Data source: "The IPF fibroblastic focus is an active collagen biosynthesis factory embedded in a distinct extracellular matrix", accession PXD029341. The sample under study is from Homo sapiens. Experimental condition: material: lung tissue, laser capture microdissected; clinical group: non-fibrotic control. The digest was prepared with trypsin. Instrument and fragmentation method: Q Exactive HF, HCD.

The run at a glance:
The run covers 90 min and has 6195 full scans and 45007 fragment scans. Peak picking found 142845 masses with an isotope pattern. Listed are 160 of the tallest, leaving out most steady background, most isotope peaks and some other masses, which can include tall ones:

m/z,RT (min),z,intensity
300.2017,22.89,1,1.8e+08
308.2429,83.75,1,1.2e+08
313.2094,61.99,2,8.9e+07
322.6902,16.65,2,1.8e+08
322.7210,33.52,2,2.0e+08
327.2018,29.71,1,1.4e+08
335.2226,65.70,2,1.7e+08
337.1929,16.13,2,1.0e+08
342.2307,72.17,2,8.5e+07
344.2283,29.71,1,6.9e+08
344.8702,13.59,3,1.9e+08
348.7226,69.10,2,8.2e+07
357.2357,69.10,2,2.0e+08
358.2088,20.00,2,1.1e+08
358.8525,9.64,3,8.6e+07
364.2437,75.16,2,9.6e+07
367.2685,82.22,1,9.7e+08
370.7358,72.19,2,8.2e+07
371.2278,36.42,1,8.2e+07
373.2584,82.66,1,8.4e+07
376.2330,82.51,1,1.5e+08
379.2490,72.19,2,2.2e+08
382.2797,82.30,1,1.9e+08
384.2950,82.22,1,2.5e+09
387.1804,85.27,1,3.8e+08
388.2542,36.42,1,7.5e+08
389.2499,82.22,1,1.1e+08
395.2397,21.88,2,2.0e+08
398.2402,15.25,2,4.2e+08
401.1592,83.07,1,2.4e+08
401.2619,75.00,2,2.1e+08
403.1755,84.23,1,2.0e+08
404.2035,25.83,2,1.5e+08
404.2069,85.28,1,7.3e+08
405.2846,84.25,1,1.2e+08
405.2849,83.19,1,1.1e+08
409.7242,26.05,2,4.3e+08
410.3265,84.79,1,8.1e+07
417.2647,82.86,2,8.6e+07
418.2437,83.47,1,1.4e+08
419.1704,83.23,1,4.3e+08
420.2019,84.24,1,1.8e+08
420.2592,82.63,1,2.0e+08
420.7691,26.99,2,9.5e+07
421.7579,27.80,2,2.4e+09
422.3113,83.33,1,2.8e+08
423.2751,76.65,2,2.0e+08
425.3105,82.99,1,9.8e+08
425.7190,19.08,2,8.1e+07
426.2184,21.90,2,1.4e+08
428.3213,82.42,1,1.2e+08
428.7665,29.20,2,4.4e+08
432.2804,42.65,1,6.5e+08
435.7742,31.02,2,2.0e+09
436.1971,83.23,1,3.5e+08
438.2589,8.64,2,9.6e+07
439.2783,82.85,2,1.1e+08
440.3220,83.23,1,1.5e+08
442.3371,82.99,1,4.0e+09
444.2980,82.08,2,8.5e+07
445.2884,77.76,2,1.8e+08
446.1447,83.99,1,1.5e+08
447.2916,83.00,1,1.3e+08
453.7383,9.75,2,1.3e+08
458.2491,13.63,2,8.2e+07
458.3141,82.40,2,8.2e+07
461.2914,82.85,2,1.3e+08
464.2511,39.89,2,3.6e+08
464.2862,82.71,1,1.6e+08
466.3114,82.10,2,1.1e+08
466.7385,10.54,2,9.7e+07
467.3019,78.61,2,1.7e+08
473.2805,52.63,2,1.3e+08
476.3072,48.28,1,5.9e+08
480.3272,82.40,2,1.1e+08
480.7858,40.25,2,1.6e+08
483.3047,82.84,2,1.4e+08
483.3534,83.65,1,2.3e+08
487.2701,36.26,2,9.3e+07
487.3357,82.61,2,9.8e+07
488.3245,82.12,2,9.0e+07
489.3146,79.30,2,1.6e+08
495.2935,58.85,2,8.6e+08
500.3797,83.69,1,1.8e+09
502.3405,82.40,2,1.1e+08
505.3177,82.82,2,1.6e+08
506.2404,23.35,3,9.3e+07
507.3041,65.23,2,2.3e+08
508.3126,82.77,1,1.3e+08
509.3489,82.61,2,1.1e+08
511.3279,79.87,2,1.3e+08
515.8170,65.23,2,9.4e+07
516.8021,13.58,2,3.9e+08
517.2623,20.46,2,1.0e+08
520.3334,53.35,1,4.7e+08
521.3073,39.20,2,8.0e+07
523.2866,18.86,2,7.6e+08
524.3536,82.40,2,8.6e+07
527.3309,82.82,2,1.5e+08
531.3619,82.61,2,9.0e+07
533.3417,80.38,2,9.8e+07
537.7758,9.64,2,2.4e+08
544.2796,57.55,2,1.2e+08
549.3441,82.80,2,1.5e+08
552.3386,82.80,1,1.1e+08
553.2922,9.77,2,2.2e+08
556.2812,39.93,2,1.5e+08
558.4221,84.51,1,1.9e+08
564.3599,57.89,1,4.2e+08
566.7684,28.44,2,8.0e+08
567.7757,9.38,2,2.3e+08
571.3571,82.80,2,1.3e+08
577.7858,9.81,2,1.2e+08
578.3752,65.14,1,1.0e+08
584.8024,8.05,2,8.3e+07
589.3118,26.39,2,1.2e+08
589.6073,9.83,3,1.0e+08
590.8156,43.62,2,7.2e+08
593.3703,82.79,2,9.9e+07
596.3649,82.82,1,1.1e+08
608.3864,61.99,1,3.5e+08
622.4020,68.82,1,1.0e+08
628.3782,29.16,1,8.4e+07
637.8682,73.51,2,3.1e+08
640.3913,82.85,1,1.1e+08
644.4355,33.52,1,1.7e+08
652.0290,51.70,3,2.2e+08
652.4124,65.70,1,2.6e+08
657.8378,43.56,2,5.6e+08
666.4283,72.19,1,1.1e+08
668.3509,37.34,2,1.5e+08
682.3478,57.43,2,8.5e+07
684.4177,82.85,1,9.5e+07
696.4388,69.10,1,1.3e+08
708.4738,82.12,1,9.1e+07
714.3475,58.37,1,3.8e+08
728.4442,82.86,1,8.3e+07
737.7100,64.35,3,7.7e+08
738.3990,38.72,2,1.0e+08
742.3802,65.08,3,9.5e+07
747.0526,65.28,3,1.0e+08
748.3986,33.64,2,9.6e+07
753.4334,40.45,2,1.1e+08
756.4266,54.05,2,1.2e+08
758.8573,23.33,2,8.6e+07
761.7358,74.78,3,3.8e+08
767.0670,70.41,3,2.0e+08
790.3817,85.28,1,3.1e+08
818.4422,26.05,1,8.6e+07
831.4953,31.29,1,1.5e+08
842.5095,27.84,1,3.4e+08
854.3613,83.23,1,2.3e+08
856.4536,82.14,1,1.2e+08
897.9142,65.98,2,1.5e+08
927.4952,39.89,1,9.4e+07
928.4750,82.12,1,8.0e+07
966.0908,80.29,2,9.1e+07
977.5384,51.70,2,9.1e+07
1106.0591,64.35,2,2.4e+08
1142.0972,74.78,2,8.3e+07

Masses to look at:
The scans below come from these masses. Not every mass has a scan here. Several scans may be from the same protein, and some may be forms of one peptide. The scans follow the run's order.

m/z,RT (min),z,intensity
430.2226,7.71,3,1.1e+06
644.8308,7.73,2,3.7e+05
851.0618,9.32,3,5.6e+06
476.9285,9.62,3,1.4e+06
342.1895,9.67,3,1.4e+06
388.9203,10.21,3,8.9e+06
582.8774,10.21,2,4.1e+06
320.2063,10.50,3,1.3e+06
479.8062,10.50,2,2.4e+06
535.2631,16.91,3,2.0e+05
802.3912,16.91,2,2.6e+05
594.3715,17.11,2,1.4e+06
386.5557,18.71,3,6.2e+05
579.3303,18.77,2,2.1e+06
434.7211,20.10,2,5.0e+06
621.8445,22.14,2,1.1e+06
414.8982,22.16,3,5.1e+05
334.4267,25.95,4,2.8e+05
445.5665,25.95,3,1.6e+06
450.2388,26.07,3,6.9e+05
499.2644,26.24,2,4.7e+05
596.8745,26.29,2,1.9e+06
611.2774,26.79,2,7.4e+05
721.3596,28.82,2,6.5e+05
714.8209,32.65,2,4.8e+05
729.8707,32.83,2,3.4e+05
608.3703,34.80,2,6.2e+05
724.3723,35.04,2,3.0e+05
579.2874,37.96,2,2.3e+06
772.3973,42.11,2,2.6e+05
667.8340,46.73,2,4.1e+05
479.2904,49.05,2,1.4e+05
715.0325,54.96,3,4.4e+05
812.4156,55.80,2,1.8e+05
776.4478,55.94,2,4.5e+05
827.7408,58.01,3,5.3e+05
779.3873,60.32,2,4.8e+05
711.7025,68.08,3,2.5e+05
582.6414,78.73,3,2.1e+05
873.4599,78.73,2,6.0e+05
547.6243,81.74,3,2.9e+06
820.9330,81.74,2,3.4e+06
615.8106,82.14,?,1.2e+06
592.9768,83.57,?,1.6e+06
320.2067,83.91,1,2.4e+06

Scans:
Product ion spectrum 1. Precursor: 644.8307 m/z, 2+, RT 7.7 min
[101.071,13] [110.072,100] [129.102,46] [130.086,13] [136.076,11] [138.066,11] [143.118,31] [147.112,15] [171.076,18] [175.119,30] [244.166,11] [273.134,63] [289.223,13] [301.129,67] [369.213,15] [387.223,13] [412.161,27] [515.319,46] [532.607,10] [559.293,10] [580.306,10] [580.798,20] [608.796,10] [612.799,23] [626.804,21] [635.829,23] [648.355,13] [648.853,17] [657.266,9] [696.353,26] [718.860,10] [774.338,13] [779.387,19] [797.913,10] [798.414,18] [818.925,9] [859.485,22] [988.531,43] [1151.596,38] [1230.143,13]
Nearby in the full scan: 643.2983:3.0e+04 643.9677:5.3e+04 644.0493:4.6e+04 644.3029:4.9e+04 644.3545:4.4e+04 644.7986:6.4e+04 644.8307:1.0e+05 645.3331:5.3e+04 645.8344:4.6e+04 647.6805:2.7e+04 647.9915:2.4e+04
Peak assignments: y1 147.112 | y2 289.223 | y4 515.319 | y8 859.485 | y9 988.531 | y10 1151.596 | b2 301.129 | b7 774.338 | y1-H2O 129.102 | y1-NH3 130.086 | b3-H2O 412.161 | b6-H2O 657.266 | a2 273.134 | prec-H2O^2 635.829 | internal-PEK(+14.02) 369.213 | Imm-H 110.072 | Imm-Y 136.076
Rank 1: HYEGSTVPEK(+14.02)K
P(correct): 0.90
Source protein: Haptoglobin (HP, P00738)

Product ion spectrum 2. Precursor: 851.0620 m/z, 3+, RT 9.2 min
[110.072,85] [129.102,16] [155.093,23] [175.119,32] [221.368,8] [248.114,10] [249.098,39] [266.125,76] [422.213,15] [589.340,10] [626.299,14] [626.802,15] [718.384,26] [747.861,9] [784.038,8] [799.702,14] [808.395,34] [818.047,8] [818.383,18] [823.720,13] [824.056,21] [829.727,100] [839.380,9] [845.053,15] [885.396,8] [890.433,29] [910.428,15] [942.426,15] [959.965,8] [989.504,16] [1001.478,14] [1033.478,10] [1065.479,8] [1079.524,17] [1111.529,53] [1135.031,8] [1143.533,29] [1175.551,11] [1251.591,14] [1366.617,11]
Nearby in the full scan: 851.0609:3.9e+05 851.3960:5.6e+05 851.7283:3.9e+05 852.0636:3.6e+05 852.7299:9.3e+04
Peak assignments: y1 175.119 | y5 589.340 | y6 718.384 | y8 890.433 | y9 989.504 | y17^2 942.426 | y19^2 1065.479 | y21^2 1143.533 | b2 266.125 | b4 422.213 | y19-CH4SO^2 1033.478 | y21-CH4SO^2 1111.529 | b2-H2O 248.114 | b2-NH3 249.098 | prec-CH4SO^3 829.727 | prec-H2O^3 845.053 | Imm-H 110.072
Rank 1: HQGVM(+15.99)VGMGQK(+27.99)DSYVGDEAQSKR
P(correct): 0.25
Also possible: HQGVM(+15.99)VGMGQKDS(+27.99)YVGDEAQSKR - 0.05
Source protein: Actin, cytoplasmic 2 (ACTG1, P63261) (or a close relative), if the peptide is right

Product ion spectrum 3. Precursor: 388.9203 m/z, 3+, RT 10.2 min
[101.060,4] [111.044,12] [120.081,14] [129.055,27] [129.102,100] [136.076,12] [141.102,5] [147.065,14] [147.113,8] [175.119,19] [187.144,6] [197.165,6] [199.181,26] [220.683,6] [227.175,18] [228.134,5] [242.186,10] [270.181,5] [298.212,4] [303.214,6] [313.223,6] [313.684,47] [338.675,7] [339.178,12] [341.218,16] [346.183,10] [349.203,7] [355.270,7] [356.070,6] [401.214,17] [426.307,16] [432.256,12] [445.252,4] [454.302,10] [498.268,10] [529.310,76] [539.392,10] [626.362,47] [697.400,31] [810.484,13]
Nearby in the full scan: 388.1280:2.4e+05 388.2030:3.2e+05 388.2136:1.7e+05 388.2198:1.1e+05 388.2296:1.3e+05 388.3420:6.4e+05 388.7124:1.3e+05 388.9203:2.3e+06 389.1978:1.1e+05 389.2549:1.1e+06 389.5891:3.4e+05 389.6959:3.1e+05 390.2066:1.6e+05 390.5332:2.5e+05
Peak assignments: y1 147.113 | y2 303.214 | y3 432.256 | y4 529.310 | y5 626.362 | y5^2 313.684 | y6 697.400 | y6^2 349.203 | y7 810.484 | b2 242.186 | b3 355.270 | b5 539.392 | y1-H2O 129.102 | internal-II-CO 199.181 | internal-II 227.175 | internal-IIA 298.212 | internal-KIIA 426.307
Rank 1: IKIIAPPERK
P(correct): 0.99
Source protein: Actin, cytoplasmic 2 (ACTG1, P63261) (or a close relative)

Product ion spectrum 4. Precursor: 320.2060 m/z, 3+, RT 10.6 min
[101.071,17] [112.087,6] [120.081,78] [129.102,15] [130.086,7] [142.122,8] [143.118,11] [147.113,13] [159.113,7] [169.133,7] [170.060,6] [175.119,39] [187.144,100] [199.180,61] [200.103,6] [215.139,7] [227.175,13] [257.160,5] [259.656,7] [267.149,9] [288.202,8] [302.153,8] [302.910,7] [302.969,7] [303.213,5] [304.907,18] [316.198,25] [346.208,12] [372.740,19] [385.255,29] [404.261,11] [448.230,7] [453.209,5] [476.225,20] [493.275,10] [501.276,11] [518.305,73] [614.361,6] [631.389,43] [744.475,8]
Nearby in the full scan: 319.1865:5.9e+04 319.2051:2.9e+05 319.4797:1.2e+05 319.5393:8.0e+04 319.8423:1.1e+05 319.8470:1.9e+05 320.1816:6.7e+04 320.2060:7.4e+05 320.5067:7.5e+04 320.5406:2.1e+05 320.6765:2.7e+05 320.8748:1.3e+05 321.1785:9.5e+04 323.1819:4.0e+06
Peak assignments: y1 175.119 | y2 303.213 | y3 404.261 | y4 518.305 | y4^2 259.656 | y5 631.389 | y5^2 316.198 | y6 744.475 | y6^2 372.740 | b2 215.139 | y4-NH3 501.276 | y5-NH3 614.361 | a2 187.144 | internal-IL-CO 199.180 | internal-IL 227.175 | Imm-R-NH3 112.087
Rank 1: TILLNTKR
P(correct): 0.99
Source protein: Ras GTPase-activating-like protein IQGAP1 (IQGAP1, P46940)

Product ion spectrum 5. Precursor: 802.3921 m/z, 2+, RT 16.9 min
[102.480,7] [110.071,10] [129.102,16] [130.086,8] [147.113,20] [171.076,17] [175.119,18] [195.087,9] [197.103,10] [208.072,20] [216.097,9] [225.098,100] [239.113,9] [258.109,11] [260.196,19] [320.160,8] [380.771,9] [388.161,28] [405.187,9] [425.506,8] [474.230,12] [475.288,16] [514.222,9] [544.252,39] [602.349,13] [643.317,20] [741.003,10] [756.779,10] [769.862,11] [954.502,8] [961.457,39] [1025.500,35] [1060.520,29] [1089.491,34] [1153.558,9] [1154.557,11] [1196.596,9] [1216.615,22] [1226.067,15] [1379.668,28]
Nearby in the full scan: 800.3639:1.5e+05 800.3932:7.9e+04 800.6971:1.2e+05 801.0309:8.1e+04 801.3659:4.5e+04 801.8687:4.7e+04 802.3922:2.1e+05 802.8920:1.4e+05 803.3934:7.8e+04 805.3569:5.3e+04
Peak assignments: y1 147.113 | y2 260.196 | y4 475.288 | y9 961.457 | y10 1060.520 | y11 1216.615 | y12 1379.668 | b2 225.098 | b3 388.161 | b4 544.252 | b5 643.317 | y1-H2O 129.102 | y1-NH3 130.086 | a2 197.103 | internal-SQ 216.097 | internal-YK(+27.99) 320.160 | Imm-H 110.071
Rank 1: SHYK(+27.99)VGENADSQIK
P(correct): 0.90
Source protein: Histone H1.0 (H1-0, P07305)

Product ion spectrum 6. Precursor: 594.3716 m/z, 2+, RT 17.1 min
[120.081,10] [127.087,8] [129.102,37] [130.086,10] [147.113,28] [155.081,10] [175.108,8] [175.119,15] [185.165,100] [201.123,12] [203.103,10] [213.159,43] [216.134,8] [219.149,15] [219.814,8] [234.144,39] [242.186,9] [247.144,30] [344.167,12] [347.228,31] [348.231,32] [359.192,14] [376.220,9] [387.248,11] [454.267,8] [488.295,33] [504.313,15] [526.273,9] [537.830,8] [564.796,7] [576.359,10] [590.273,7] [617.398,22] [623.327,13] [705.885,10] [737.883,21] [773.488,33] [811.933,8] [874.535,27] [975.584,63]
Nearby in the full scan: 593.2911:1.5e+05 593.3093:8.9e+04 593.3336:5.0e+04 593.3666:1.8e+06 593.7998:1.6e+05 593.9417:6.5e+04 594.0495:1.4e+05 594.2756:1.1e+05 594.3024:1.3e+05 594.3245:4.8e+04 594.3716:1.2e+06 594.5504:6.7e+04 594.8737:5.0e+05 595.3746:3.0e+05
Peak assignments: y1 147.113 | y3 376.220 | y4 504.313 | y5 617.398 | y7 773.488 | y7^2 387.248 | y8 874.535 | y9 975.584 | y9^2 488.295 | y10^2 537.830 | b2 213.159 | y1-H2O 129.102 | y1-NH3 130.086 | y3-NH3 359.192 | b5-H2O 454.267 | a2 185.165 | internal-TT-CO 175.108 | internal-VT 201.123 | internal-TT 203.103 | internal-LK 242.186
Rank 1: LVTTGVLKQTK
P(correct): 0.99
Source protein: Histone H1.0 (H1-0, P07305)

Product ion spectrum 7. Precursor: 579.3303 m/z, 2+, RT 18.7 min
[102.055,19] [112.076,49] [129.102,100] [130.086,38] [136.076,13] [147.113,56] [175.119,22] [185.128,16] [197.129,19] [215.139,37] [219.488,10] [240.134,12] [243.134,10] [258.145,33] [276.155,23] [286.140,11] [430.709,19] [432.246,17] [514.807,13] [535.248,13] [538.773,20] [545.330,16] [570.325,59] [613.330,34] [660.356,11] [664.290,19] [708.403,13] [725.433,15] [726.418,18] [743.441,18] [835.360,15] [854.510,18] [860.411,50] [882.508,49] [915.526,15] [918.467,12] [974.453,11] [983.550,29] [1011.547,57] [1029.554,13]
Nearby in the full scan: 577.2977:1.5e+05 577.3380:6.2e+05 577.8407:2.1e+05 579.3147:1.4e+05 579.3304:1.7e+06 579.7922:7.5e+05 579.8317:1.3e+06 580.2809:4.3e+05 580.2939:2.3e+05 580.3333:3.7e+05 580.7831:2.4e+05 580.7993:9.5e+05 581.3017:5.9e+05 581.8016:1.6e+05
Peak assignments: y1 147.113 | y2 276.155 | y3 432.246 | y4 545.330 | y5 660.356 | y7 915.526 | y8^2 514.807 | b2 243.134 | b5 613.330 | b6 726.418 | b7 882.508 | b8 1011.547 | y1-H2O 129.102 | y1-NH3 130.086 | y2-H2O 258.145 | b6-H2O 708.403 | a1 102.055 | a2 215.139 | a7 854.510 | a8 983.550 | prec-H2O^2 570.325 | internal-K(+27.99)E 286.140
Rank 1: EIVRDIK(+27.99)EK
P(correct): 0.90
Source protein: Actin, cytoplasmic 2 (ACTG1, P63261) (or a close relative)

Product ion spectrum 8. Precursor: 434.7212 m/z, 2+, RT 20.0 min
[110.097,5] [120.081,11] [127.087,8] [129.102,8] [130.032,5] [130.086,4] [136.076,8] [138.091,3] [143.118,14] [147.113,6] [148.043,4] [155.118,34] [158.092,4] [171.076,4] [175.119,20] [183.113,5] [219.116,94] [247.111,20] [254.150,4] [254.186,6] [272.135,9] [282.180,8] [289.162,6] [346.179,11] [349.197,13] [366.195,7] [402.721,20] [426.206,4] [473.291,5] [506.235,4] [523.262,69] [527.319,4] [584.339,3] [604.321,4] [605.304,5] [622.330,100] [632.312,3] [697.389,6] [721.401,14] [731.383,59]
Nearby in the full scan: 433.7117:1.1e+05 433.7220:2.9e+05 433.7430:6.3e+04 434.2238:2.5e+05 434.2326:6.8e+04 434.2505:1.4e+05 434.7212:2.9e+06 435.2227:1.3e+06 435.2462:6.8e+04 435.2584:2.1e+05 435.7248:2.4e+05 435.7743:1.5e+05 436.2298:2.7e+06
Peak assignments: y1 175.119 | y2 289.162 | y4 523.262 | y5 622.330 | y6 721.401 | b2 247.111 | b3 346.179 | y1-NH3 158.092 | y2-NH3 272.135 | y4-NH3 506.235 | y5-H2O 604.321 | y5-NH3 605.304 | b2-CH4SO 183.113 | b3-CH4SO 282.180 | a2 219.116 | prec-CH4SO^2 402.721 | prec-NH3^2 426.206 | Imm-F 120.081
Rank 1: M(+15.99)VVSFNR
P(correct): 0.99
Source protein: Ras GTPase-activating-like protein IQGAP1 (IQGAP1, P46940) (or a close relative)

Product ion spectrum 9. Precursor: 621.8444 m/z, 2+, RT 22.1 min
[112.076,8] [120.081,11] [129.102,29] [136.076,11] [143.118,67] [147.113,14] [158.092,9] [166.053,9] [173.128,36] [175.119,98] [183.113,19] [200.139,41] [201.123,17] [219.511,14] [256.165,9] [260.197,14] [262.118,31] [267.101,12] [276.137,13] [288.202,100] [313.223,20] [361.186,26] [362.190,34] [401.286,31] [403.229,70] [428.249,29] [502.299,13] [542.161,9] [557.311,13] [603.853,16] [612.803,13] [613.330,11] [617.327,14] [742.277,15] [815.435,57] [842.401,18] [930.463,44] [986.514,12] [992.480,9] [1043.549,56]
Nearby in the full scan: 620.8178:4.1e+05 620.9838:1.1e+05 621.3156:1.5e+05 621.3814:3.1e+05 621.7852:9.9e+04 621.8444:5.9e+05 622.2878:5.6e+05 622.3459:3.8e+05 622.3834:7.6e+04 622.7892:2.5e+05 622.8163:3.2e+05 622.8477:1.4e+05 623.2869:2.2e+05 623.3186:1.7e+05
Peak assignments: y1 175.119 | y2 288.202 | y3 401.286 | y7 815.435 | y8 930.463 | y9 1043.549 | b2 200.139 | b3 313.223 | b4 428.249 | b8 842.401 | y1-NH3 158.092 | b2-NH3 183.113 | prec-NH3^2 613.330
Rank 1: GK(+14.02)LDGNQDLIR
P(correct): 0.90
Source protein: Isocitrate dehydrogenase [NADP], mitochondrial (IDH2, P48735)

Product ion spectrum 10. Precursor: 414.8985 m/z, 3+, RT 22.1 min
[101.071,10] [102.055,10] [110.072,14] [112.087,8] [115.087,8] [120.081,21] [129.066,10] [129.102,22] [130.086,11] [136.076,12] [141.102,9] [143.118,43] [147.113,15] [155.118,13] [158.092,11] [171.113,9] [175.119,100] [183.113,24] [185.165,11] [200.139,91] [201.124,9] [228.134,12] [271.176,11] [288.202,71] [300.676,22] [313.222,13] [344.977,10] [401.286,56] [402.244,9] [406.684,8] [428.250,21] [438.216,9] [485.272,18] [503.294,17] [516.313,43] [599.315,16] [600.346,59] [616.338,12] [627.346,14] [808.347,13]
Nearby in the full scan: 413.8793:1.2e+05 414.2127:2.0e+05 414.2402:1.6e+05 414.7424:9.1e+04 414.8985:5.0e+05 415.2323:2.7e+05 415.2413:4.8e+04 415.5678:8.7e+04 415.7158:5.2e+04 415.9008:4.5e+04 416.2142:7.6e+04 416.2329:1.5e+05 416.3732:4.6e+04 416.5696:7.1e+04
Same neutral mass as scan 9, at another charge and at about the same time. The peaks in common include that scan's b2, b3, b4, y1, y2 and y3.
Peak assignments: y1 175.119 | y2 288.202 | y3 401.286 | y4 516.313 | b2 200.139 | b3 313.222 | b4 428.250 | b5 485.272 | b6 599.315 | y1-NH3 158.092 | y2-NH3 271.176 | y5-NH3 627.346 | b2-NH3 183.113 | Imm-Q 101.071 | Imm-R-NH3 112.087
Rank 1: GK(+14.02)LDGNQDLIR
P(correct): 0.90
Source protein: Isocitrate dehydrogenase [NADP], mitochondrial (IDH2, P48735)

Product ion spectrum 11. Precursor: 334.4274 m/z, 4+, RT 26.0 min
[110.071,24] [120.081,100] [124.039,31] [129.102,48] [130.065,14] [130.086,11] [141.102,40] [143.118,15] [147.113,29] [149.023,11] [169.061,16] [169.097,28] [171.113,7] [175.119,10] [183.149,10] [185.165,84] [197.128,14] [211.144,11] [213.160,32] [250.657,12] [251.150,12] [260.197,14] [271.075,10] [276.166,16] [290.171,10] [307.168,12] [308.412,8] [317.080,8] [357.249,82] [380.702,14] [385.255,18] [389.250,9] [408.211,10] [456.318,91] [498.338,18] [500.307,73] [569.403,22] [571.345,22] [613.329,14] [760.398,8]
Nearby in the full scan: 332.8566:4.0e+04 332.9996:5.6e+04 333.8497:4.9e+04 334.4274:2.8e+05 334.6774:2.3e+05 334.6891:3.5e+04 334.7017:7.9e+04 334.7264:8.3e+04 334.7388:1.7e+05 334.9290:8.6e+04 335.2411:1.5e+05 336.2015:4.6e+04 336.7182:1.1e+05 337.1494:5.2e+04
Peak assignments: y1 147.113 | y2 260.197 | y5 613.329 | y5^2 307.168 | y6 760.398 | y6^2 380.702 | y1-H2O 129.102 | y1-NH3 130.086 | b2-NH3 169.061 | Imm-H 110.071 | Imm-F 120.081
Rank 1: NANFKFTDHLK
P(correct): 0.90
Source protein: Haptoglobin (HP, P00738)

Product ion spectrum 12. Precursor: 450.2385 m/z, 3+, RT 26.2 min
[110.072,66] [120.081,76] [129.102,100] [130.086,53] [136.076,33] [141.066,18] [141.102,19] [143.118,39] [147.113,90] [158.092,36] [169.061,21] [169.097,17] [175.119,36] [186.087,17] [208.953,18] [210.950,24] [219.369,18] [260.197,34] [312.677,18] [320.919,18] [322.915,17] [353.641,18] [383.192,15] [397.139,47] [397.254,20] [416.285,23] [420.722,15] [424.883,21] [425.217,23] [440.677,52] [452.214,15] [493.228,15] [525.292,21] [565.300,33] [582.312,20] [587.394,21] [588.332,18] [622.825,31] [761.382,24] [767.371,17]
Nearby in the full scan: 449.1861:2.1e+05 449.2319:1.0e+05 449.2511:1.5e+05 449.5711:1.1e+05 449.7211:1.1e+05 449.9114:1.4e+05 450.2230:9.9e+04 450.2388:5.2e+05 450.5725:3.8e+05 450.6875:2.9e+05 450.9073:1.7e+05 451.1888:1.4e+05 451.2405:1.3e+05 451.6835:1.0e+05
Peak assignments: y1 147.113 | y2 260.197 | y3 397.254 | y8^2 525.292 | y9^2 582.312 | b2 186.087 | y1-H2O 129.102 | y1-NH3 130.086 | b2-NH3 169.061 | a2 158.092 | Imm-H 110.072 | Imm-F 120.081
Rank 1: NANFK(+14.02)FTDHLK
P(correct): 0.70
Also possible: NANFKFTD(+14.02)HLK - 0.15
Source protein: Haptoglobin (HP, P00738)

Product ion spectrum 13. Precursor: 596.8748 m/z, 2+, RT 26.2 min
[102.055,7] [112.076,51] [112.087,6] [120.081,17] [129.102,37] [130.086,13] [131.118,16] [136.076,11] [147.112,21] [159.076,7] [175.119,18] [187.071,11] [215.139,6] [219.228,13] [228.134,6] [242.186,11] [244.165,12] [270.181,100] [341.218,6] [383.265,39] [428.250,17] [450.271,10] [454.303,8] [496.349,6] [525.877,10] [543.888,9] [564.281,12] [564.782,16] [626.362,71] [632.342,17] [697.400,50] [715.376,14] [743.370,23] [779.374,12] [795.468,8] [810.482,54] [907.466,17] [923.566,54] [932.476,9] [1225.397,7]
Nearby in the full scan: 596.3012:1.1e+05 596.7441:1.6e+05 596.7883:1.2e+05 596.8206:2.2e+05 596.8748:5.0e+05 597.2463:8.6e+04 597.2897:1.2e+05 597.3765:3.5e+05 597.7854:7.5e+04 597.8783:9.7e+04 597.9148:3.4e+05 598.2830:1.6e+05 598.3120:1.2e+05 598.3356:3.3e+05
Against scan 3, this peptide measures about 28.00 Da heavier. Recurring here: scan 3's y1, y5, y6 and y7. Moved by the same mass: scan 3's b2 to 270.181, b3 to 383.265.
Peak assignments: y1 147.112 | y5 626.362 | y6 697.400 | y7 810.482 | y8 923.566 | b2 270.181 | b3 383.265 | b4 496.349 | y1-H2O 129.102 | y1-NH3 130.086 | a2 242.186 | internal-K(+27.99)IIA 454.303 | Imm-E 102.055 | Imm-R-NH3 112.087
Rank 1: IK(+27.99)IIAPPERK
P(correct): 0.60
Also possible: (+27.99)-IKIIAPPERK - 0.30
Source protein: Actin, cytoplasmic 2 (ACTG1, P63261) (or a close relative)

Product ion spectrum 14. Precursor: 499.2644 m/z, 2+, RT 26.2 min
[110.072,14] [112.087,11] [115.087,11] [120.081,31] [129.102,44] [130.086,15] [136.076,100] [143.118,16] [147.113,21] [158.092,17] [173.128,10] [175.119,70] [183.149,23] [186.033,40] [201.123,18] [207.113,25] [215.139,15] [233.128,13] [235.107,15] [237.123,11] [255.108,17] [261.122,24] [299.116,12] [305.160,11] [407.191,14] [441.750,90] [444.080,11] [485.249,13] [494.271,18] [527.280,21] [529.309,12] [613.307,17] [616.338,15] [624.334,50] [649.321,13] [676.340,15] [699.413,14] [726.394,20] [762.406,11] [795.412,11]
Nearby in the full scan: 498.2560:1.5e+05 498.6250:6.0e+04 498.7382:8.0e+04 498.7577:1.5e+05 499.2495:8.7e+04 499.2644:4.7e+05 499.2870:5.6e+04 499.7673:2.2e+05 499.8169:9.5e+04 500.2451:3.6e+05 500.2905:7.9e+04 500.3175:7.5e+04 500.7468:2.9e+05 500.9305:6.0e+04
Peak assignments: y1 175.119 | y3 485.249 | y4 613.307 | y5 726.394 | y6^2 441.750 | b5 676.340 | y1-NH3 158.092 | y2-NH3 305.160 | b2-NH3 255.108 | Imm-R-NH3 112.087 | Imm-F 120.081 | Imm-Y 136.076
Rank 1: DRLQYFR
P(correct): 0.99
Source protein: Ras GTPase-activating-like protein IQGAP1 (IQGAP1, P46940)

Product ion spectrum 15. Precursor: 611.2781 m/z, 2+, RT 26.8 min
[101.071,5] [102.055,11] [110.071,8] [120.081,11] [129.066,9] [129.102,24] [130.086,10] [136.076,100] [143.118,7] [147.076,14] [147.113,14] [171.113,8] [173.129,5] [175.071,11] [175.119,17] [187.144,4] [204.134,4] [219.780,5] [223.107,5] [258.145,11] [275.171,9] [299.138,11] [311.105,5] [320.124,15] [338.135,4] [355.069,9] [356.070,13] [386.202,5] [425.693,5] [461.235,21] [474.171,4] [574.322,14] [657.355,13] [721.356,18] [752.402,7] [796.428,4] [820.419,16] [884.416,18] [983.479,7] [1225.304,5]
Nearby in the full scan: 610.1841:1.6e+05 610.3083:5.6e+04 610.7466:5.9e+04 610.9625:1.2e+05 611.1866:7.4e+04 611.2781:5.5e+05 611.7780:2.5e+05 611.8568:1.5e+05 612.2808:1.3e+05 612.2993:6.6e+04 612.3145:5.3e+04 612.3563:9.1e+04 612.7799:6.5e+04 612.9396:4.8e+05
Peak assignments: y1 147.113 | y2 275.171 | y4 461.235 | y5 574.322 | y6 721.356 | y7 884.416 | b2 175.071 | b3 338.135 | y1-H2O 129.102 | y1-NH3 130.086 | y2-NH3 258.145 | y3-H2O 386.202 | y6-CH4SO 657.355 | y7-CH4SO 820.419 | y8-CH4SO 983.479 | b3-H2O 320.124 | a2 147.076 | internal-IG-CO 143.118 | internal-IG 171.113 | internal-YM(+15.99) 311.105 | internal-YYM(+15.99) 474.171 | Imm-Q 101.071 | Imm-E 102.055 | Imm-Y 136.076
Rank 1: SSYYM(+15.99)IGEQK
P(correct): 0.99
Source protein: Nicotinamide N-methyltransferase (NNMT, P40261)

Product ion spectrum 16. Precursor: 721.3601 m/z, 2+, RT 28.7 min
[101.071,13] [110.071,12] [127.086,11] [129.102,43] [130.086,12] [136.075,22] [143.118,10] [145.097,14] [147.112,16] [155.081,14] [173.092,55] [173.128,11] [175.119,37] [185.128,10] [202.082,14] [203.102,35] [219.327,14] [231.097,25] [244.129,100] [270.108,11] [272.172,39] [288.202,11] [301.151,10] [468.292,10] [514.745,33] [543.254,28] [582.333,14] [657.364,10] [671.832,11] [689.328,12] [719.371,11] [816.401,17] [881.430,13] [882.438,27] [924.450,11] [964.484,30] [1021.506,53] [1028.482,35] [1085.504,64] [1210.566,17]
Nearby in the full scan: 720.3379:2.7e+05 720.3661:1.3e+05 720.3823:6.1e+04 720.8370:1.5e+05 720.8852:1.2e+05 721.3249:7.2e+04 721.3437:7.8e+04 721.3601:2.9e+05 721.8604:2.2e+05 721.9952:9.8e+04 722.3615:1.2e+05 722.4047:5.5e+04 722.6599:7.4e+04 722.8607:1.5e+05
Peak assignments: y1 175.119 | y2 272.172 | y4 468.292 | y6 582.333 | y8 816.401 | y10 1028.482 | y10^2 514.745 | y11 1085.504 | y11^2 543.254 | b2 173.092 | b3 244.129 | y10-CH4SO 964.484 | y11-CH4SO 1021.506 | b2-H2O 155.081 | a2 145.097 | internal-AL 185.128 | internal-GPD 270.108
Rank 1: TAALGPDSM(+15.99)GGPVPR
P(correct): 0.99
Source protein: Protein YIF1A (YIF1A, O95070)

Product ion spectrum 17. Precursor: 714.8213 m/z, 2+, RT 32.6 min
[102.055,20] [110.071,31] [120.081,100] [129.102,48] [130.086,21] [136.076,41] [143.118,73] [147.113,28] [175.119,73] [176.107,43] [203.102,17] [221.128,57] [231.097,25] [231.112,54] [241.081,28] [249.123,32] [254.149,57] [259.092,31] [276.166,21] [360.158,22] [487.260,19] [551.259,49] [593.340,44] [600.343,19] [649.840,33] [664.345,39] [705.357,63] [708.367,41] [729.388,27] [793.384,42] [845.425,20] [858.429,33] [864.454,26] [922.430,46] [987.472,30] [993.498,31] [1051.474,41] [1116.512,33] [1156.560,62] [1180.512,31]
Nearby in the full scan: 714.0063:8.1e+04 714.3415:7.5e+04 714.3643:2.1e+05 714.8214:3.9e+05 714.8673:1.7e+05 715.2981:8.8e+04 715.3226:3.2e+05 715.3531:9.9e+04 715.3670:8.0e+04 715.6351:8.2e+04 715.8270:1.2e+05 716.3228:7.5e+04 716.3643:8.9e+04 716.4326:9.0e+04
Peak assignments: y1 175.119 | y2 276.166 | y4 551.259 | y5 664.345 | y6 793.384 | y7 922.430 | y8 1051.474 | y9 1180.512 | b2 249.123 | y4-CH4SO 487.260 | y5-CH4SO 600.343 | y6-CH4SO 729.388 | y7-CH4SO 858.429 | y8-CH4SO 987.472 | y9-CH4SO 1116.512 | b2-H2O 231.112 | b3-H2O 360.158 | a2 221.128 | Imm-E 102.055 | Imm-F 120.081
Rank 1: FTEEEELQM(+15.99)TR
P(correct): 0.99
Source protein: Proline dehydrogenase 1, mitochondrial (PRODH, O43272)

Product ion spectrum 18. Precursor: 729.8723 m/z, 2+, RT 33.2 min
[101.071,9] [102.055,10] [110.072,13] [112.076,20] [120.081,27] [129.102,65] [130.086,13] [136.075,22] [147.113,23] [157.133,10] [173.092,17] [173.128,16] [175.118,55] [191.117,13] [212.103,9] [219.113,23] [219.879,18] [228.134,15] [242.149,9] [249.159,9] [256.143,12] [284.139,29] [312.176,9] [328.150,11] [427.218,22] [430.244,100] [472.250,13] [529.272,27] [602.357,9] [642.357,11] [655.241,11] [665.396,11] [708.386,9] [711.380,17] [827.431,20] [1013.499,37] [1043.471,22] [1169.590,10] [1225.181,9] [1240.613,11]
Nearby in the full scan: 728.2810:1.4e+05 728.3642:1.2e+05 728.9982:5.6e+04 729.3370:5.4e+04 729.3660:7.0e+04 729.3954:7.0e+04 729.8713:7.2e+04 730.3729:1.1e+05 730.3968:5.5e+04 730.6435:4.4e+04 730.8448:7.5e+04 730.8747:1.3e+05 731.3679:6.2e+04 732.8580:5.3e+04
Peak assignments: y1 175.118 | y4 472.250 | y5 529.272 | y6 642.357 | y8 827.431 | y10 1013.499 | y11 1169.590 | b2 219.113 | a2 191.117 | Imm-Q 101.071 | Imm-E 102.055 | Imm-F 120.081
Rank 1: FAAK(+27.99)GEGQLGPAER
P(correct): 0.90
Source protein: Elongation factor 2 (EEF2, P13639)

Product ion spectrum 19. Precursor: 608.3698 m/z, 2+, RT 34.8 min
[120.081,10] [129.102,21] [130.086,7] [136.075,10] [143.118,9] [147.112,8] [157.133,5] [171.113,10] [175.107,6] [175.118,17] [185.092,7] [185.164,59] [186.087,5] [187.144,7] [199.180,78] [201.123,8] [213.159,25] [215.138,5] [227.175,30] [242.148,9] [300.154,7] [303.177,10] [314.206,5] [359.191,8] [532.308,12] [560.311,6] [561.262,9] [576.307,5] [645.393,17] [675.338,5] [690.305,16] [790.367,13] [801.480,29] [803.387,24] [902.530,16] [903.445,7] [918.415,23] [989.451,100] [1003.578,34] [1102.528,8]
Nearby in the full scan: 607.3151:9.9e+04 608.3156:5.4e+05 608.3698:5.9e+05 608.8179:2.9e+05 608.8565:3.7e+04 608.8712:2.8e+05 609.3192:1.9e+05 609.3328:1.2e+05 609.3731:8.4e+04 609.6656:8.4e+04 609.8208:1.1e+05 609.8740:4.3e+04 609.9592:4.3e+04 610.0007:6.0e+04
Against scan 6, this peptide measures about 28.00 Da heavier. Shared peaks include scan 6's b2 and y1. Shifted by that mass: scan 6's y4 to 532.308, y5 to 645.393, y7 to 801.480, y8 to 902.530, y9 to 1003.578.
Peak assignments: y1 147.112 | y4 532.308 | y5 645.393 | y7 801.480 | y8 902.530 | y9 1003.578 | b2 213.159 | b3 314.206 | y1-H2O 129.102 | y1-NH3 130.086 | y3-NH3 359.191 | a2 185.164
Rank 1: LVTTGVLK(+27.99)QTK
P(correct): 0.90
Source protein: Histone H1.0 (H1-0, P07305)

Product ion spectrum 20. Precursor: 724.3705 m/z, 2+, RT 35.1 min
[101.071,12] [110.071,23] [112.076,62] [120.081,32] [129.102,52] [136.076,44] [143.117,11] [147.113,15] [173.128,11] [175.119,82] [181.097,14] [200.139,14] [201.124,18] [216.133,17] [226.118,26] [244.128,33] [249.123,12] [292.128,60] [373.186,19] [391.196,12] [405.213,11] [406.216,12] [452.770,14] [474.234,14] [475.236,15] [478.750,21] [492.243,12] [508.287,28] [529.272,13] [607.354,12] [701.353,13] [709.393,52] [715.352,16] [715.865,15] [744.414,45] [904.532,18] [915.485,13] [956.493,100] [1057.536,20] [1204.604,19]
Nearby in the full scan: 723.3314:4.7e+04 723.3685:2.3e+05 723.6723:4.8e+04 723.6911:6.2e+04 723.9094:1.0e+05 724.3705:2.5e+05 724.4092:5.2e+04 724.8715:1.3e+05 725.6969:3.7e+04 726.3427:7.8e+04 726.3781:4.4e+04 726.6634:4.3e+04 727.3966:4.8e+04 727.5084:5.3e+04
Peak assignments: y1 175.119 | y4 508.287 | y5 607.354 | y6 744.414 | y8 956.493 | y8^2 478.750 | y9 1057.536 | y9^2 529.272 | y10 1204.604 | b2 244.128 | b3 391.196 | b4 492.243 | b2-H2O 226.118 | b3-H2O 373.186 | b4-H2O 474.234 | a1 129.102 | a2 216.133 | internal-FT 249.123 | Imm-H 110.071 | Imm-F 120.081 | Imm-Y 136.076
Rank 1: K(+27.99)SFTPDHVVYAR
P(correct): 0.65
Also possible: KS(+27.99)FTPDHVVYAR - 0.25
Source protein: Caveolae-associated protein 1 (CAVIN1, Q6NZI2)

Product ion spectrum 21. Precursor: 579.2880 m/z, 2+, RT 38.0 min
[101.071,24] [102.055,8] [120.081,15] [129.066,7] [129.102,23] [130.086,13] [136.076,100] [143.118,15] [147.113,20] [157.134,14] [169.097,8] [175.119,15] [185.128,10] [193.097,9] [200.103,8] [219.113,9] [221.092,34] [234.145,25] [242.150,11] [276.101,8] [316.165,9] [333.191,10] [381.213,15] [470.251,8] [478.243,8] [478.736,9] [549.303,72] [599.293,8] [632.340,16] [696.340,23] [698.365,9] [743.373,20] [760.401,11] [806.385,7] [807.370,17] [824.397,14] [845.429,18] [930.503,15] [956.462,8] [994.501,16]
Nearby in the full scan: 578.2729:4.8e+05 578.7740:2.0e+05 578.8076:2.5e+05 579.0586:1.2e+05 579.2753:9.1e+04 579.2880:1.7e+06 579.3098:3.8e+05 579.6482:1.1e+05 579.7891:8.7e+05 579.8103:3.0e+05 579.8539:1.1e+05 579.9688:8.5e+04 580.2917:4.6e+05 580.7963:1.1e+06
Peak assignments: y1 147.113 | y2 234.145 | y3 381.213 | y5 549.303 | y6 696.340 | y7 824.397 | y9 994.501 | b2 221.092 | y1-H2O 129.102 | y1-NH3 130.086 | y6-CH4SO 632.340 | y7-CH4SO 760.401 | y7-H2O 806.385 | y7-NH3 807.370 | y9-CH4SO 930.503 | b3-H2O 316.165 | a2 193.097 | internal-PA 169.097 | internal-AF 219.113 | internal-IQ 242.150 | internal-QM(+15.99) 276.101 | Imm-Q 101.071 | Imm-F 120.081 | Imm-Y 136.076
Rank 1: YGIQM(+15.99)PAFSK
P(correct): 0.98
Source protein: Ras GTPase-activating-like protein IQGAP1 (IQGAP1, P46940)
Likely co-fragmented peptide: LAQFVEHWK [z=2] - b2 185.128 | y2 333.191 | y3 470.251 | y4 599.293 | y5 698.365 | y6 845.429

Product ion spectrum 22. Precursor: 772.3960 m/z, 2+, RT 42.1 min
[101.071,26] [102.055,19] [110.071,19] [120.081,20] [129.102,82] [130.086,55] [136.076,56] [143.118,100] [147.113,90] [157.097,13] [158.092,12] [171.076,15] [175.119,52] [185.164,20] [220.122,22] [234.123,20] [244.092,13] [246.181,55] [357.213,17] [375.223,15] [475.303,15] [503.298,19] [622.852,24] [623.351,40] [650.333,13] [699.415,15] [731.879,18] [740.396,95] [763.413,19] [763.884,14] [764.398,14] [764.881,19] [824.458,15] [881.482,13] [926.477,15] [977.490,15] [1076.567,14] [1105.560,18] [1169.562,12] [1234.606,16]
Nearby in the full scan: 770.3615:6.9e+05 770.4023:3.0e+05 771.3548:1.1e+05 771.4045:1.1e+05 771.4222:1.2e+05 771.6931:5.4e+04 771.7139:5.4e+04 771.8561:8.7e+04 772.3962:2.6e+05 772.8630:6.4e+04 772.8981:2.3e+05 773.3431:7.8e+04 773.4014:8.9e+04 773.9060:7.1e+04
Peak assignments: y1 147.113 | y2 246.181 | y3 375.223 | b4 503.298 | b5 650.333 | b6 763.413 | b7 926.477 | b9 1169.562 | y1-H2O 129.102 | y1-NH3 130.086 | y3-H2O 357.213 | y8-CH4SO 977.490 | b6-CH4SO 699.415 | b9-CH4SO 1105.560 | b10-CH4SO 1234.606 | a2 234.123 | a4 475.303 | prec-CH4SO^2 740.396 | prec-NH3^2 763.884 | Imm-Q 101.071 | Imm-E 102.055 | Imm-F 120.081 | Imm-Y 136.076
Rank 1: NFK(+14.02)VM(+15.99)IYQDEVK
P(correct): 0.85
Source protein: Caveolae-associated protein 1 (CAVIN1, Q6NZI2)

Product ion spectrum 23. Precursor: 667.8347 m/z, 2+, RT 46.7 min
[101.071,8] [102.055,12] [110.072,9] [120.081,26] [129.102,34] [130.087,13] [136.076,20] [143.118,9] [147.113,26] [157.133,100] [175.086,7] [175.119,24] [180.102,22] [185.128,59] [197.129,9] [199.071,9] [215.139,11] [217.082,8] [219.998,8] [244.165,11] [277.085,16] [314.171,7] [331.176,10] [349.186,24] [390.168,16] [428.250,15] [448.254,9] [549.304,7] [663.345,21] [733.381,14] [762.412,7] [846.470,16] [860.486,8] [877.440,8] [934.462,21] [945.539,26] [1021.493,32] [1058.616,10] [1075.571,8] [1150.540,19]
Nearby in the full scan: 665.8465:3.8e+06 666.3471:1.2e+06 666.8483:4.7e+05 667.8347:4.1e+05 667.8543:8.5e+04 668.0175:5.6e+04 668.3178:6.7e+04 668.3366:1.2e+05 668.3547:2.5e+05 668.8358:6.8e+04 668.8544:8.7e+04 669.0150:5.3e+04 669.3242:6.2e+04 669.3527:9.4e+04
Peak assignments: y1 147.113 | y2 349.186 | y3 448.254 | y4 549.304 | y5 663.345 | y6 762.412 | y7 877.440 | y8 934.462 | y9 1021.493 | y10 1150.540 | b2 185.128 | b3 314.171 | y1-H2O 129.102 | y1-NH3 130.087 | y2-H2O 331.176 | a2 157.133 | internal-ES-H2O 199.071 | internal-ES 217.082 | Imm-E 102.055
Rank 1: ALESGDVNTVW(+15.99)K
P(correct): 0.90
Source protein: Ras GTPase-activating-like protein IQGAP1 (IQGAP1, P46940)

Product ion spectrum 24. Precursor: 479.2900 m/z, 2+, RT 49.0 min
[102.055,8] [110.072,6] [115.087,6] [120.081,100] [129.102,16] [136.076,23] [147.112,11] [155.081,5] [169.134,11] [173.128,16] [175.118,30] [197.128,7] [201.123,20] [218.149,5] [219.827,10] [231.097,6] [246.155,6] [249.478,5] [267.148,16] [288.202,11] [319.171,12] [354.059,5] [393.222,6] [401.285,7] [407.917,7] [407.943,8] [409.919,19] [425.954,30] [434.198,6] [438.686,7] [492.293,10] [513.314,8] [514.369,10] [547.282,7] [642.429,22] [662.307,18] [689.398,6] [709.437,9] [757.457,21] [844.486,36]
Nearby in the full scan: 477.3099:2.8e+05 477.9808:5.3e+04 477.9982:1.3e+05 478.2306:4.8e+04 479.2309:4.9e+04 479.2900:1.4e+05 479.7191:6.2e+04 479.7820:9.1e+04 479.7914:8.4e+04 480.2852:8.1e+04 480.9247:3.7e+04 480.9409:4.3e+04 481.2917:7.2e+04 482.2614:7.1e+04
Peak assignments: y1 175.118 | y2 288.202 | y3 401.285 | y4 514.369 | y6 642.429 | y7 757.457 | y8 844.486 | b2 201.123 | a2 173.128
Rank 1: LSDGALLLR
P(correct): 0.99
Source protein: Coiled-coil domain-containing protein 88B (CCDC88B, A6NC98)

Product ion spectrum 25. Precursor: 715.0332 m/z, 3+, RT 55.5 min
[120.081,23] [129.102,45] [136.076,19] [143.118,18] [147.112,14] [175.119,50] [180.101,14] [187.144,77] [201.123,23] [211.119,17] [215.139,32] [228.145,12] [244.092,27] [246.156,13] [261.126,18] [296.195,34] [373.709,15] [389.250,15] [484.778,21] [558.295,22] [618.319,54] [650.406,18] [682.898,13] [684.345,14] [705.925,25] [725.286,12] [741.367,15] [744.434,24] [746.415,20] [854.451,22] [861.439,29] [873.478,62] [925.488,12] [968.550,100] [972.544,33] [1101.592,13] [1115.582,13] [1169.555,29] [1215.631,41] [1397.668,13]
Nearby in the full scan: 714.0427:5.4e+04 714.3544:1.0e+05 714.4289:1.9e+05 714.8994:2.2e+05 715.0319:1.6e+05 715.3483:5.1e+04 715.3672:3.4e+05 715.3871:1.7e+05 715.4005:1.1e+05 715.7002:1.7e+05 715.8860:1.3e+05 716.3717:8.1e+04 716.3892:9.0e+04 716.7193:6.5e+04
Peak assignments: y1 175.119 | y2 246.156 | y6 618.319 | y7 746.415 | y7^2 373.709 | y8 861.439 | b2 228.145 | b6 684.345 | b7 741.367 | b8 854.451 | b9 925.488 | b11 1169.555 | b13 1397.668 | b2-NH3 211.119 | Imm-F 120.081
Rank 1: ARPFPDGLAEDIDKGEVSAR
P(correct): 0.99
Source protein: Elongation factor 2 (EEF2, P13639)

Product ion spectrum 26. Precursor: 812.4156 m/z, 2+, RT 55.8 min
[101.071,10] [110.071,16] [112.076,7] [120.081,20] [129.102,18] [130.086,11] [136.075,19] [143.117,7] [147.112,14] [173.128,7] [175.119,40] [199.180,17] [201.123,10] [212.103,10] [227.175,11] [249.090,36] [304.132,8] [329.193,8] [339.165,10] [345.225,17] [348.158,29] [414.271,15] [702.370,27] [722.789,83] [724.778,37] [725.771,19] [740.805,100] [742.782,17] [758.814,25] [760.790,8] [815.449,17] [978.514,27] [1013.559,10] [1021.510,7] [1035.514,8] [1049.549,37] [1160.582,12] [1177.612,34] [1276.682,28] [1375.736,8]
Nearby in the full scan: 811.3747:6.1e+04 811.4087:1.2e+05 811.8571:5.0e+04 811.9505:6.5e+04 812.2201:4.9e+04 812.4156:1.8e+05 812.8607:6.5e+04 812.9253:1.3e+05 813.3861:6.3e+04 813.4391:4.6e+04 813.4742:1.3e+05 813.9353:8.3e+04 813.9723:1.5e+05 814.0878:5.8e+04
Peak assignments: y1 175.119 | y6 702.370 | y7 815.449 | y8 978.514 | y9 1049.549 | y10 1177.612 | y11 1276.682 | y12 1375.736 | b2 249.090 | b3 348.158 | y10-NH3 1160.582 | Imm-Q 101.071 | Imm-H 110.071 | Imm-Y 136.075
Rank 1: M(+15.99)TVVQAYIGGIHYR
P(correct): 0.90
Source protein: Plasma membrane calcium-transporting ATPase 4 (ATP2B4, P23634)

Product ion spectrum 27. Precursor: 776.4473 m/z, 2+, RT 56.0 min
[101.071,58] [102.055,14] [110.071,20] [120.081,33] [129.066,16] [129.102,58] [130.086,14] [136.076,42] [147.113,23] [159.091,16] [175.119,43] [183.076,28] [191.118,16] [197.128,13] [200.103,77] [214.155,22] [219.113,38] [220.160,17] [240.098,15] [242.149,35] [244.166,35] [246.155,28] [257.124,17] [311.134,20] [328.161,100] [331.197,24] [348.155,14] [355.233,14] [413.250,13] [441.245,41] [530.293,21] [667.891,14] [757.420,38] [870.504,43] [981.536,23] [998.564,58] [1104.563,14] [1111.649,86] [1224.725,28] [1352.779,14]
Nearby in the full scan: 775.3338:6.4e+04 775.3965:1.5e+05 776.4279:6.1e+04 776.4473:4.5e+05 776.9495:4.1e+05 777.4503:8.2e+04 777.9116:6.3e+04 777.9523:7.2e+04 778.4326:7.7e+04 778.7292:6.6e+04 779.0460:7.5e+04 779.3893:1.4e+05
Peak assignments: y1 147.113 | y2 244.166 | y3 331.197 | y5 530.293 | y7 757.420 | y8 870.504 | y9 998.564 | y10 1111.649 | y11 1224.725 | y12 1352.779 | b2 200.103 | b3 328.161 | b4 441.245 | y1-H2O 129.102 | y1-NH3 130.086 | y9-NH3 981.536 | y12-H2O^2 667.891 | b2-NH3 183.076 | b3-NH3 311.134 | a4 413.250 | internal-QI-CO 214.155 | internal-QI 242.149 | internal-QQ 257.124 | internal-QII 355.233 | Imm-Q 101.071
Rank 1: AQQIIQLNIQASPK
P(correct): 0.99
Source protein: Tapasin-related protein (TAPBPL, Q9BX59)

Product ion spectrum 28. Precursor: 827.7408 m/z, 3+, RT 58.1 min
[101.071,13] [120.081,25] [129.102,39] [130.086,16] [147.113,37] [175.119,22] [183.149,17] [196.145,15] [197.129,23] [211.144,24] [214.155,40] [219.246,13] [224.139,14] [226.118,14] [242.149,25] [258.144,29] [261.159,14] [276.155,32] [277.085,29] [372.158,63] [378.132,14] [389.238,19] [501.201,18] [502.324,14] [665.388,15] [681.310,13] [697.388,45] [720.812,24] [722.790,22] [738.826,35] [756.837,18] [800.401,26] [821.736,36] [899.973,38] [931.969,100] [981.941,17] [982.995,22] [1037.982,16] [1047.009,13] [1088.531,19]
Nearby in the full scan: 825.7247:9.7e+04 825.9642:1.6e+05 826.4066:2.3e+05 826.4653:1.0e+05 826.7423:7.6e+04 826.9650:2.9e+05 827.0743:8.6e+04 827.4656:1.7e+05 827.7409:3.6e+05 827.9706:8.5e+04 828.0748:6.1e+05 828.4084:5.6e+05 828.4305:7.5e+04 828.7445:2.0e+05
Peak assignments: y1 147.113 | y2 276.155 | y3 389.238 | y4 502.324 | y16^2 931.969 | y18^2 1047.009 | b2 242.149 | y1-H2O 129.102 | y1-NH3 130.086 | y2-H2O 258.144 | y16-CH4SO^2 899.973 | b2-H2O 224.139 | b3-NH3 372.158 | b4-NH3 501.201 | b18-H2O^2 1037.982 | a1 101.071 | a2 214.155 | prec-H2O^3 821.736 | internal-M(+15.99)E 277.085 | internal-M(+15.99)ET 378.132 | Imm-F 120.081
Rank 1: QLM(+15.99)ETPANEM(+15.99)TPTRFAEIIEK
P(correct): 0.90
Source protein: Cytosol aminopeptidase (LAP3, P28838)

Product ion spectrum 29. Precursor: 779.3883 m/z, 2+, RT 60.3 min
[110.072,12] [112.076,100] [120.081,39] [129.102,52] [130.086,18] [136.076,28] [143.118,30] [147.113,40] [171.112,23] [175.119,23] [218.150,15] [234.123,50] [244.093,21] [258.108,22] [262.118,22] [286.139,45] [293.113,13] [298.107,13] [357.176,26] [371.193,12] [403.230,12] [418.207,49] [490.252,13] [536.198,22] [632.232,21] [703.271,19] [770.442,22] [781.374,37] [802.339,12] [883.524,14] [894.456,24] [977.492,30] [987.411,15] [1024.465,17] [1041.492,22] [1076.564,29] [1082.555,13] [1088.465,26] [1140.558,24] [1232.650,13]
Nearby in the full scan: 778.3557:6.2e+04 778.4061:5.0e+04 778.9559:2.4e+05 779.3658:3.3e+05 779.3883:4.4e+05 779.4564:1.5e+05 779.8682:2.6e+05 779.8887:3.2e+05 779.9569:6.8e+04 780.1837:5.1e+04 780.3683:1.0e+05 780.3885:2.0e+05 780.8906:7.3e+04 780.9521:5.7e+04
Peak assignments: y1 147.113 | y4 490.252 | y6 781.374 | y7 894.456 | y8 1041.492 | y9 1140.558 | b2 262.118 | b3 418.207 | y1-H2O 129.102 | y1-NH3 130.086 | y8-CH4SO 977.492 | y8-NH3 1024.465 | y9-CH4SO 1076.564 | y10-CH4SO 1232.650 | a2 234.123 | internal-YQDE 536.198 | Imm-F 120.081 | Imm-Y 136.076
Rank 1: NFK(+27.99)VM(+15.99)IYQDEVK
P(correct): 0.90
Source protein: Caveolae-associated protein 1 (CAVIN1, Q6NZI2)

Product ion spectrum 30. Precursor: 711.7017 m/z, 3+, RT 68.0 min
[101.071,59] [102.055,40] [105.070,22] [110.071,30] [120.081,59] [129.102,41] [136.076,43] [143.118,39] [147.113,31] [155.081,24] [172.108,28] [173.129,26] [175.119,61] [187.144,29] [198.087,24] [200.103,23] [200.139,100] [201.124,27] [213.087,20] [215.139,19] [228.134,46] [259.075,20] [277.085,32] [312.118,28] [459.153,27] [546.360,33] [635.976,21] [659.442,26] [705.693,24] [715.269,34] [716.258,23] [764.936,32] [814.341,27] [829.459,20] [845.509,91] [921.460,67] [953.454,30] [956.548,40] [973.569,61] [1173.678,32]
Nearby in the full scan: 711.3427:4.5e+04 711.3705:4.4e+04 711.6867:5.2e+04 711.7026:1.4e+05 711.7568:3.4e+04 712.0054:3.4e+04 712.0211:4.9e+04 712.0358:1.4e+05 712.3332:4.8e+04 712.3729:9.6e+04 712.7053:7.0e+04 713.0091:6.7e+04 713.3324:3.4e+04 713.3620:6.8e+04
Peak assignments: y1 147.113 | y5 546.360 | y6 659.442 | y8 845.509 | y9 973.569 | y11 1173.678 | y15^2 764.936 | y16^2 829.459 | b2 200.103 | y1-H2O 129.102 | y9-NH3 956.548 | b3-NH3 312.118 | b4-NH3 459.153 | b7-H2O 715.269 | b7-NH3 716.258 | b8-H2O 814.341 | a1 101.071 | a2 172.108 | prec-H2O^3 705.693 | internal-SI-CO 173.129 | internal-VQ-CO 200.139 | internal-SI 201.124 | internal-VQ 228.134 | internal-EM(+15.99)-H2O 259.075 | internal-EM(+15.99) 277.085 | Imm-E 102.055
Rank 1: QAEM(+15.99)EGAVQSIQGELSK(+14.02)LGK
P(correct): 0.35
Source protein: Caveolae-associated protein 1 (CAVIN1, Q6NZI2), if the peptide is right

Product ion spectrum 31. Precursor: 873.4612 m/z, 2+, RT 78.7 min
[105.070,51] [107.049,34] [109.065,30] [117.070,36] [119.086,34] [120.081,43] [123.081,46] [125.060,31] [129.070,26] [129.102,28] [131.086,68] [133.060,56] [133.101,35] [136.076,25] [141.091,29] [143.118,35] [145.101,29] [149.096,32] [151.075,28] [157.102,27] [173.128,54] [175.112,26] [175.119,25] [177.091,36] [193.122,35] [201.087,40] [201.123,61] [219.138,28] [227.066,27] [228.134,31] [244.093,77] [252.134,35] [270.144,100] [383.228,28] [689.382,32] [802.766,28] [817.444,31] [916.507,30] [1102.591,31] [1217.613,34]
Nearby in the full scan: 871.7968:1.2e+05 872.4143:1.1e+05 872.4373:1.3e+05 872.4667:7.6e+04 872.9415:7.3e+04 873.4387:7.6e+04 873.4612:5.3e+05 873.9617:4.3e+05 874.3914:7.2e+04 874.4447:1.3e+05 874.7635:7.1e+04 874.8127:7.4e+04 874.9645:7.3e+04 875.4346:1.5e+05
Peak assignments: y1 133.060 | y6 689.382 | y7 817.444 | y8 916.507 | y9 1102.591 | y10 1217.613 | b2 201.123 | y2-H2O 244.093 | b3-H2O 270.144 | b4-H2O 383.228 | a2 173.128
Rank 1: VTSIQDWVQK(+14.02)TIAEN
P(correct): 0.85
Source protein: Haptoglobin (HP, P00738)

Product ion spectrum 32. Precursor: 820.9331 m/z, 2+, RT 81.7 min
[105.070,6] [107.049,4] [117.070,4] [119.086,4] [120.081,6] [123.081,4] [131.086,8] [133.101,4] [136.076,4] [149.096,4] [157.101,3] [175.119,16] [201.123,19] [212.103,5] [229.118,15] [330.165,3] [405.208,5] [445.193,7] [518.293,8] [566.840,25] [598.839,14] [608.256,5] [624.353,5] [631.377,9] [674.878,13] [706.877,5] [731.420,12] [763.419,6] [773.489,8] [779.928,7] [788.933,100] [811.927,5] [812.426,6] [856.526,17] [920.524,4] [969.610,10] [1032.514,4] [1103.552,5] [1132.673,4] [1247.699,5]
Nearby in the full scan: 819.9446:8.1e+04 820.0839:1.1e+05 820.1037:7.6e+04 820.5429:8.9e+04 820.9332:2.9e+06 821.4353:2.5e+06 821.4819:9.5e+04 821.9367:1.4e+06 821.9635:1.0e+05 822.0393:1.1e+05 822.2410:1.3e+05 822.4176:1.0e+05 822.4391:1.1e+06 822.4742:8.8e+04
Peak assignments: y1 175.119 | y3 405.208 | y4 518.293 | y5 631.377 | y6 773.489 | y7 920.524 | y9^2 598.839 | y11^2 706.877 | y12^2 763.419 | b2 229.118 | b3 330.165 | b4 445.193 | b5 608.256 | y7-CH4SO 856.526 | y8-CH4SO 969.610 | y9-CH4SO 1132.673 | y9-CH4SO^2 566.840 | y10-CH4SO 1247.699 | y11-CH4SO^2 674.878 | y12-CH4SO^2 731.420 | a2 201.123 | prec-CH4SO^2 788.933 | prec-H2O^2 811.927 | prec-NH3^2 812.426 | Imm-Y 136.076
Rank 1: DLTDYLM(+15.99)K(+14.02)ILTER
P(correct): 0.90
Source protein: Actin, cytoplasmic 2 (ACTG1, P63261) (or a close relative)

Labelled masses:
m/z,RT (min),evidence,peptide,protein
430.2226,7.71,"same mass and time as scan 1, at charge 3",HYEGSTVPEK(+14.02)K,HP
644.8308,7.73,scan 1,HYEGSTVPEK(+14.02)K,HP
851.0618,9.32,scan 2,HQGVM(+15.99)VGMGQK(+27.99)DSYVGDEAQSKR (only a guess),"ACTG1 (or a close relative), if the peptide is right"
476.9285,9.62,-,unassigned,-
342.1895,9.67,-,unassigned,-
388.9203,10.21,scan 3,IKIIAPPERK,ACTG1 (or a close relative)
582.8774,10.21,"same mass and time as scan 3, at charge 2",IKIIAPPERK,ACTG1 (or a close relative)
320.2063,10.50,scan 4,TILLNTKR,IQGAP1
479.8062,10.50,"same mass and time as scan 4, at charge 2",TILLNTKR,IQGAP1
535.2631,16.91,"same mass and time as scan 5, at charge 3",SHYK(+27.99)VGENADSQIK,H1-0
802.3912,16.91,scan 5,SHYK(+27.99)VGENADSQIK,H1-0
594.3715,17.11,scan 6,LVTTGVLKQTK,H1-0
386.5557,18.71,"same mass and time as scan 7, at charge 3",EIVRDIK(+27.99)EK,ACTG1 (or a close relative)
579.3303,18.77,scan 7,EIVRDIK(+27.99)EK,ACTG1 (or a close relative)
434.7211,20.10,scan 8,M(+15.99)VVSFNR,IQGAP1 (or a close relative)
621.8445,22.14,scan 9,GK(+14.02)LDGNQDLIR,IDH2
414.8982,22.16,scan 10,GK(+14.02)LDGNQDLIR,IDH2
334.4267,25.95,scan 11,NANFKFTDHLK,HP
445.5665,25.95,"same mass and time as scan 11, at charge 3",NANFKFTDHLK,HP
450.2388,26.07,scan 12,NANFK(+14.02)FTDHLK (site uncertain),HP
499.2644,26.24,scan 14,DRLQYFR,IQGAP1
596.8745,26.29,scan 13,IK(+27.99)IIAPPERK (site uncertain),ACTG1 (or a close relative)
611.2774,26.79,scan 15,SSYYM(+15.99)IGEQK,NNMT
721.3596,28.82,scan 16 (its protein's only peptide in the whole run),TAALGPDSM(+15.99)GGPVPR,YIF1A (rests on one peptide)
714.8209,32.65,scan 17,FTEEEELQM(+15.99)TR,PRODH
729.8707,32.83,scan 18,FAAK(+27.99)GEGQLGPAER,EEF2
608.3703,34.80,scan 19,LVTTGVLK(+27.99)QTK,H1-0
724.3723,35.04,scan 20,K(+27.99)SFTPDHVVYAR (site uncertain),CAVIN1
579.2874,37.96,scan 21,YGIQM(+15.99)PAFSK,IQGAP1
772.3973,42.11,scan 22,NFK(+14.02)VM(+15.99)IYQDEVK,CAVIN1
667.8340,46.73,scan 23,ALESGDVNTVW(+15.99)K,IQGAP1
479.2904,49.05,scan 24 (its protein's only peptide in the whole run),LSDGALLLR,CCDC88B (rests on one peptide)
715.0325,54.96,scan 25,ARPFPDGLAEDIDKGEVSAR,EEF2
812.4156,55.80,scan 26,M(+15.99)TVVQAYIGGIHYR,ATP2B4
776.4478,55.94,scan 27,AQQIIQLNIQASPK,TAPBPL
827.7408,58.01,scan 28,QLM(+15.99)ETPANEM(+15.99)TPTRFAEIIEK,LAP3
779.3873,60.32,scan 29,NFK(+27.99)VM(+15.99)IYQDEVK,CAVIN1
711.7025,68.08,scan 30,QAEM(+15.99)EGAVQSIQGELSK(+14.02)LGK (only a guess),"CAVIN1, if the peptide is right"
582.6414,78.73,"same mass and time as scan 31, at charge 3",VTSIQDWVQK(+14.02)TIAEN,HP
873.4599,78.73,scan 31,VTSIQDWVQK(+14.02)TIAEN,HP
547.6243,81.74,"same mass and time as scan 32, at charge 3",DLTDYLM(+15.99)K(+14.02)ILTER,ACTG1 (or a close relative)
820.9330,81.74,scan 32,DLTDYLM(+15.99)K(+14.02)ILTER,ACTG1 (or a close relative)
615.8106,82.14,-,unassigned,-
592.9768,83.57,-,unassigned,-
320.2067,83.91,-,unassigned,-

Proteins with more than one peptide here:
- Scans 1, 11, 12 and 31: 3 peptides of Haptoglobin (HP, P00738). These scans cover residues 287-297, 312-322 and 392-406 of its 406 residues.
- Scans 3, 7, 13 and 32: 3 peptides of Actin, cytoplasmic 2 (ACTG1, P63261). These scans cover residues 184-196, 207-215 and 327-336 of its 375 residues. Each could also come from a close relative. Scan 2 may belong here too.
- Scans 4, 8, 14, 21 and 23: 5 peptides of Ras GTPase-activating-like protein IQGAP1 (IQGAP1, P46940). These scans cover residues 192-201, 466-477, 827-833, 1054-1060 and 1383-1390 of its 1657 residues. 1 of the peptides could also come from a close relative.
- Scans 5, 6 and 19: 2 peptides of Histone H1.0 (H1-0, P07305). These scans cover residues 56-69 and 75-85 of its 194 residues.
- Scans 18 and 25: 2 peptides of Elongation factor 2 (EEF2, P13639). These scans cover residues 236-249 and 606-625 of its 858 residues.
- Scans 20, 22 and 29: 2 peptides of Caveolae-associated protein 1 (CAVIN1, Q6NZI2). These scans cover residues 150-161 and 299-310 of its 390 residues. Scan 30 may belong here too.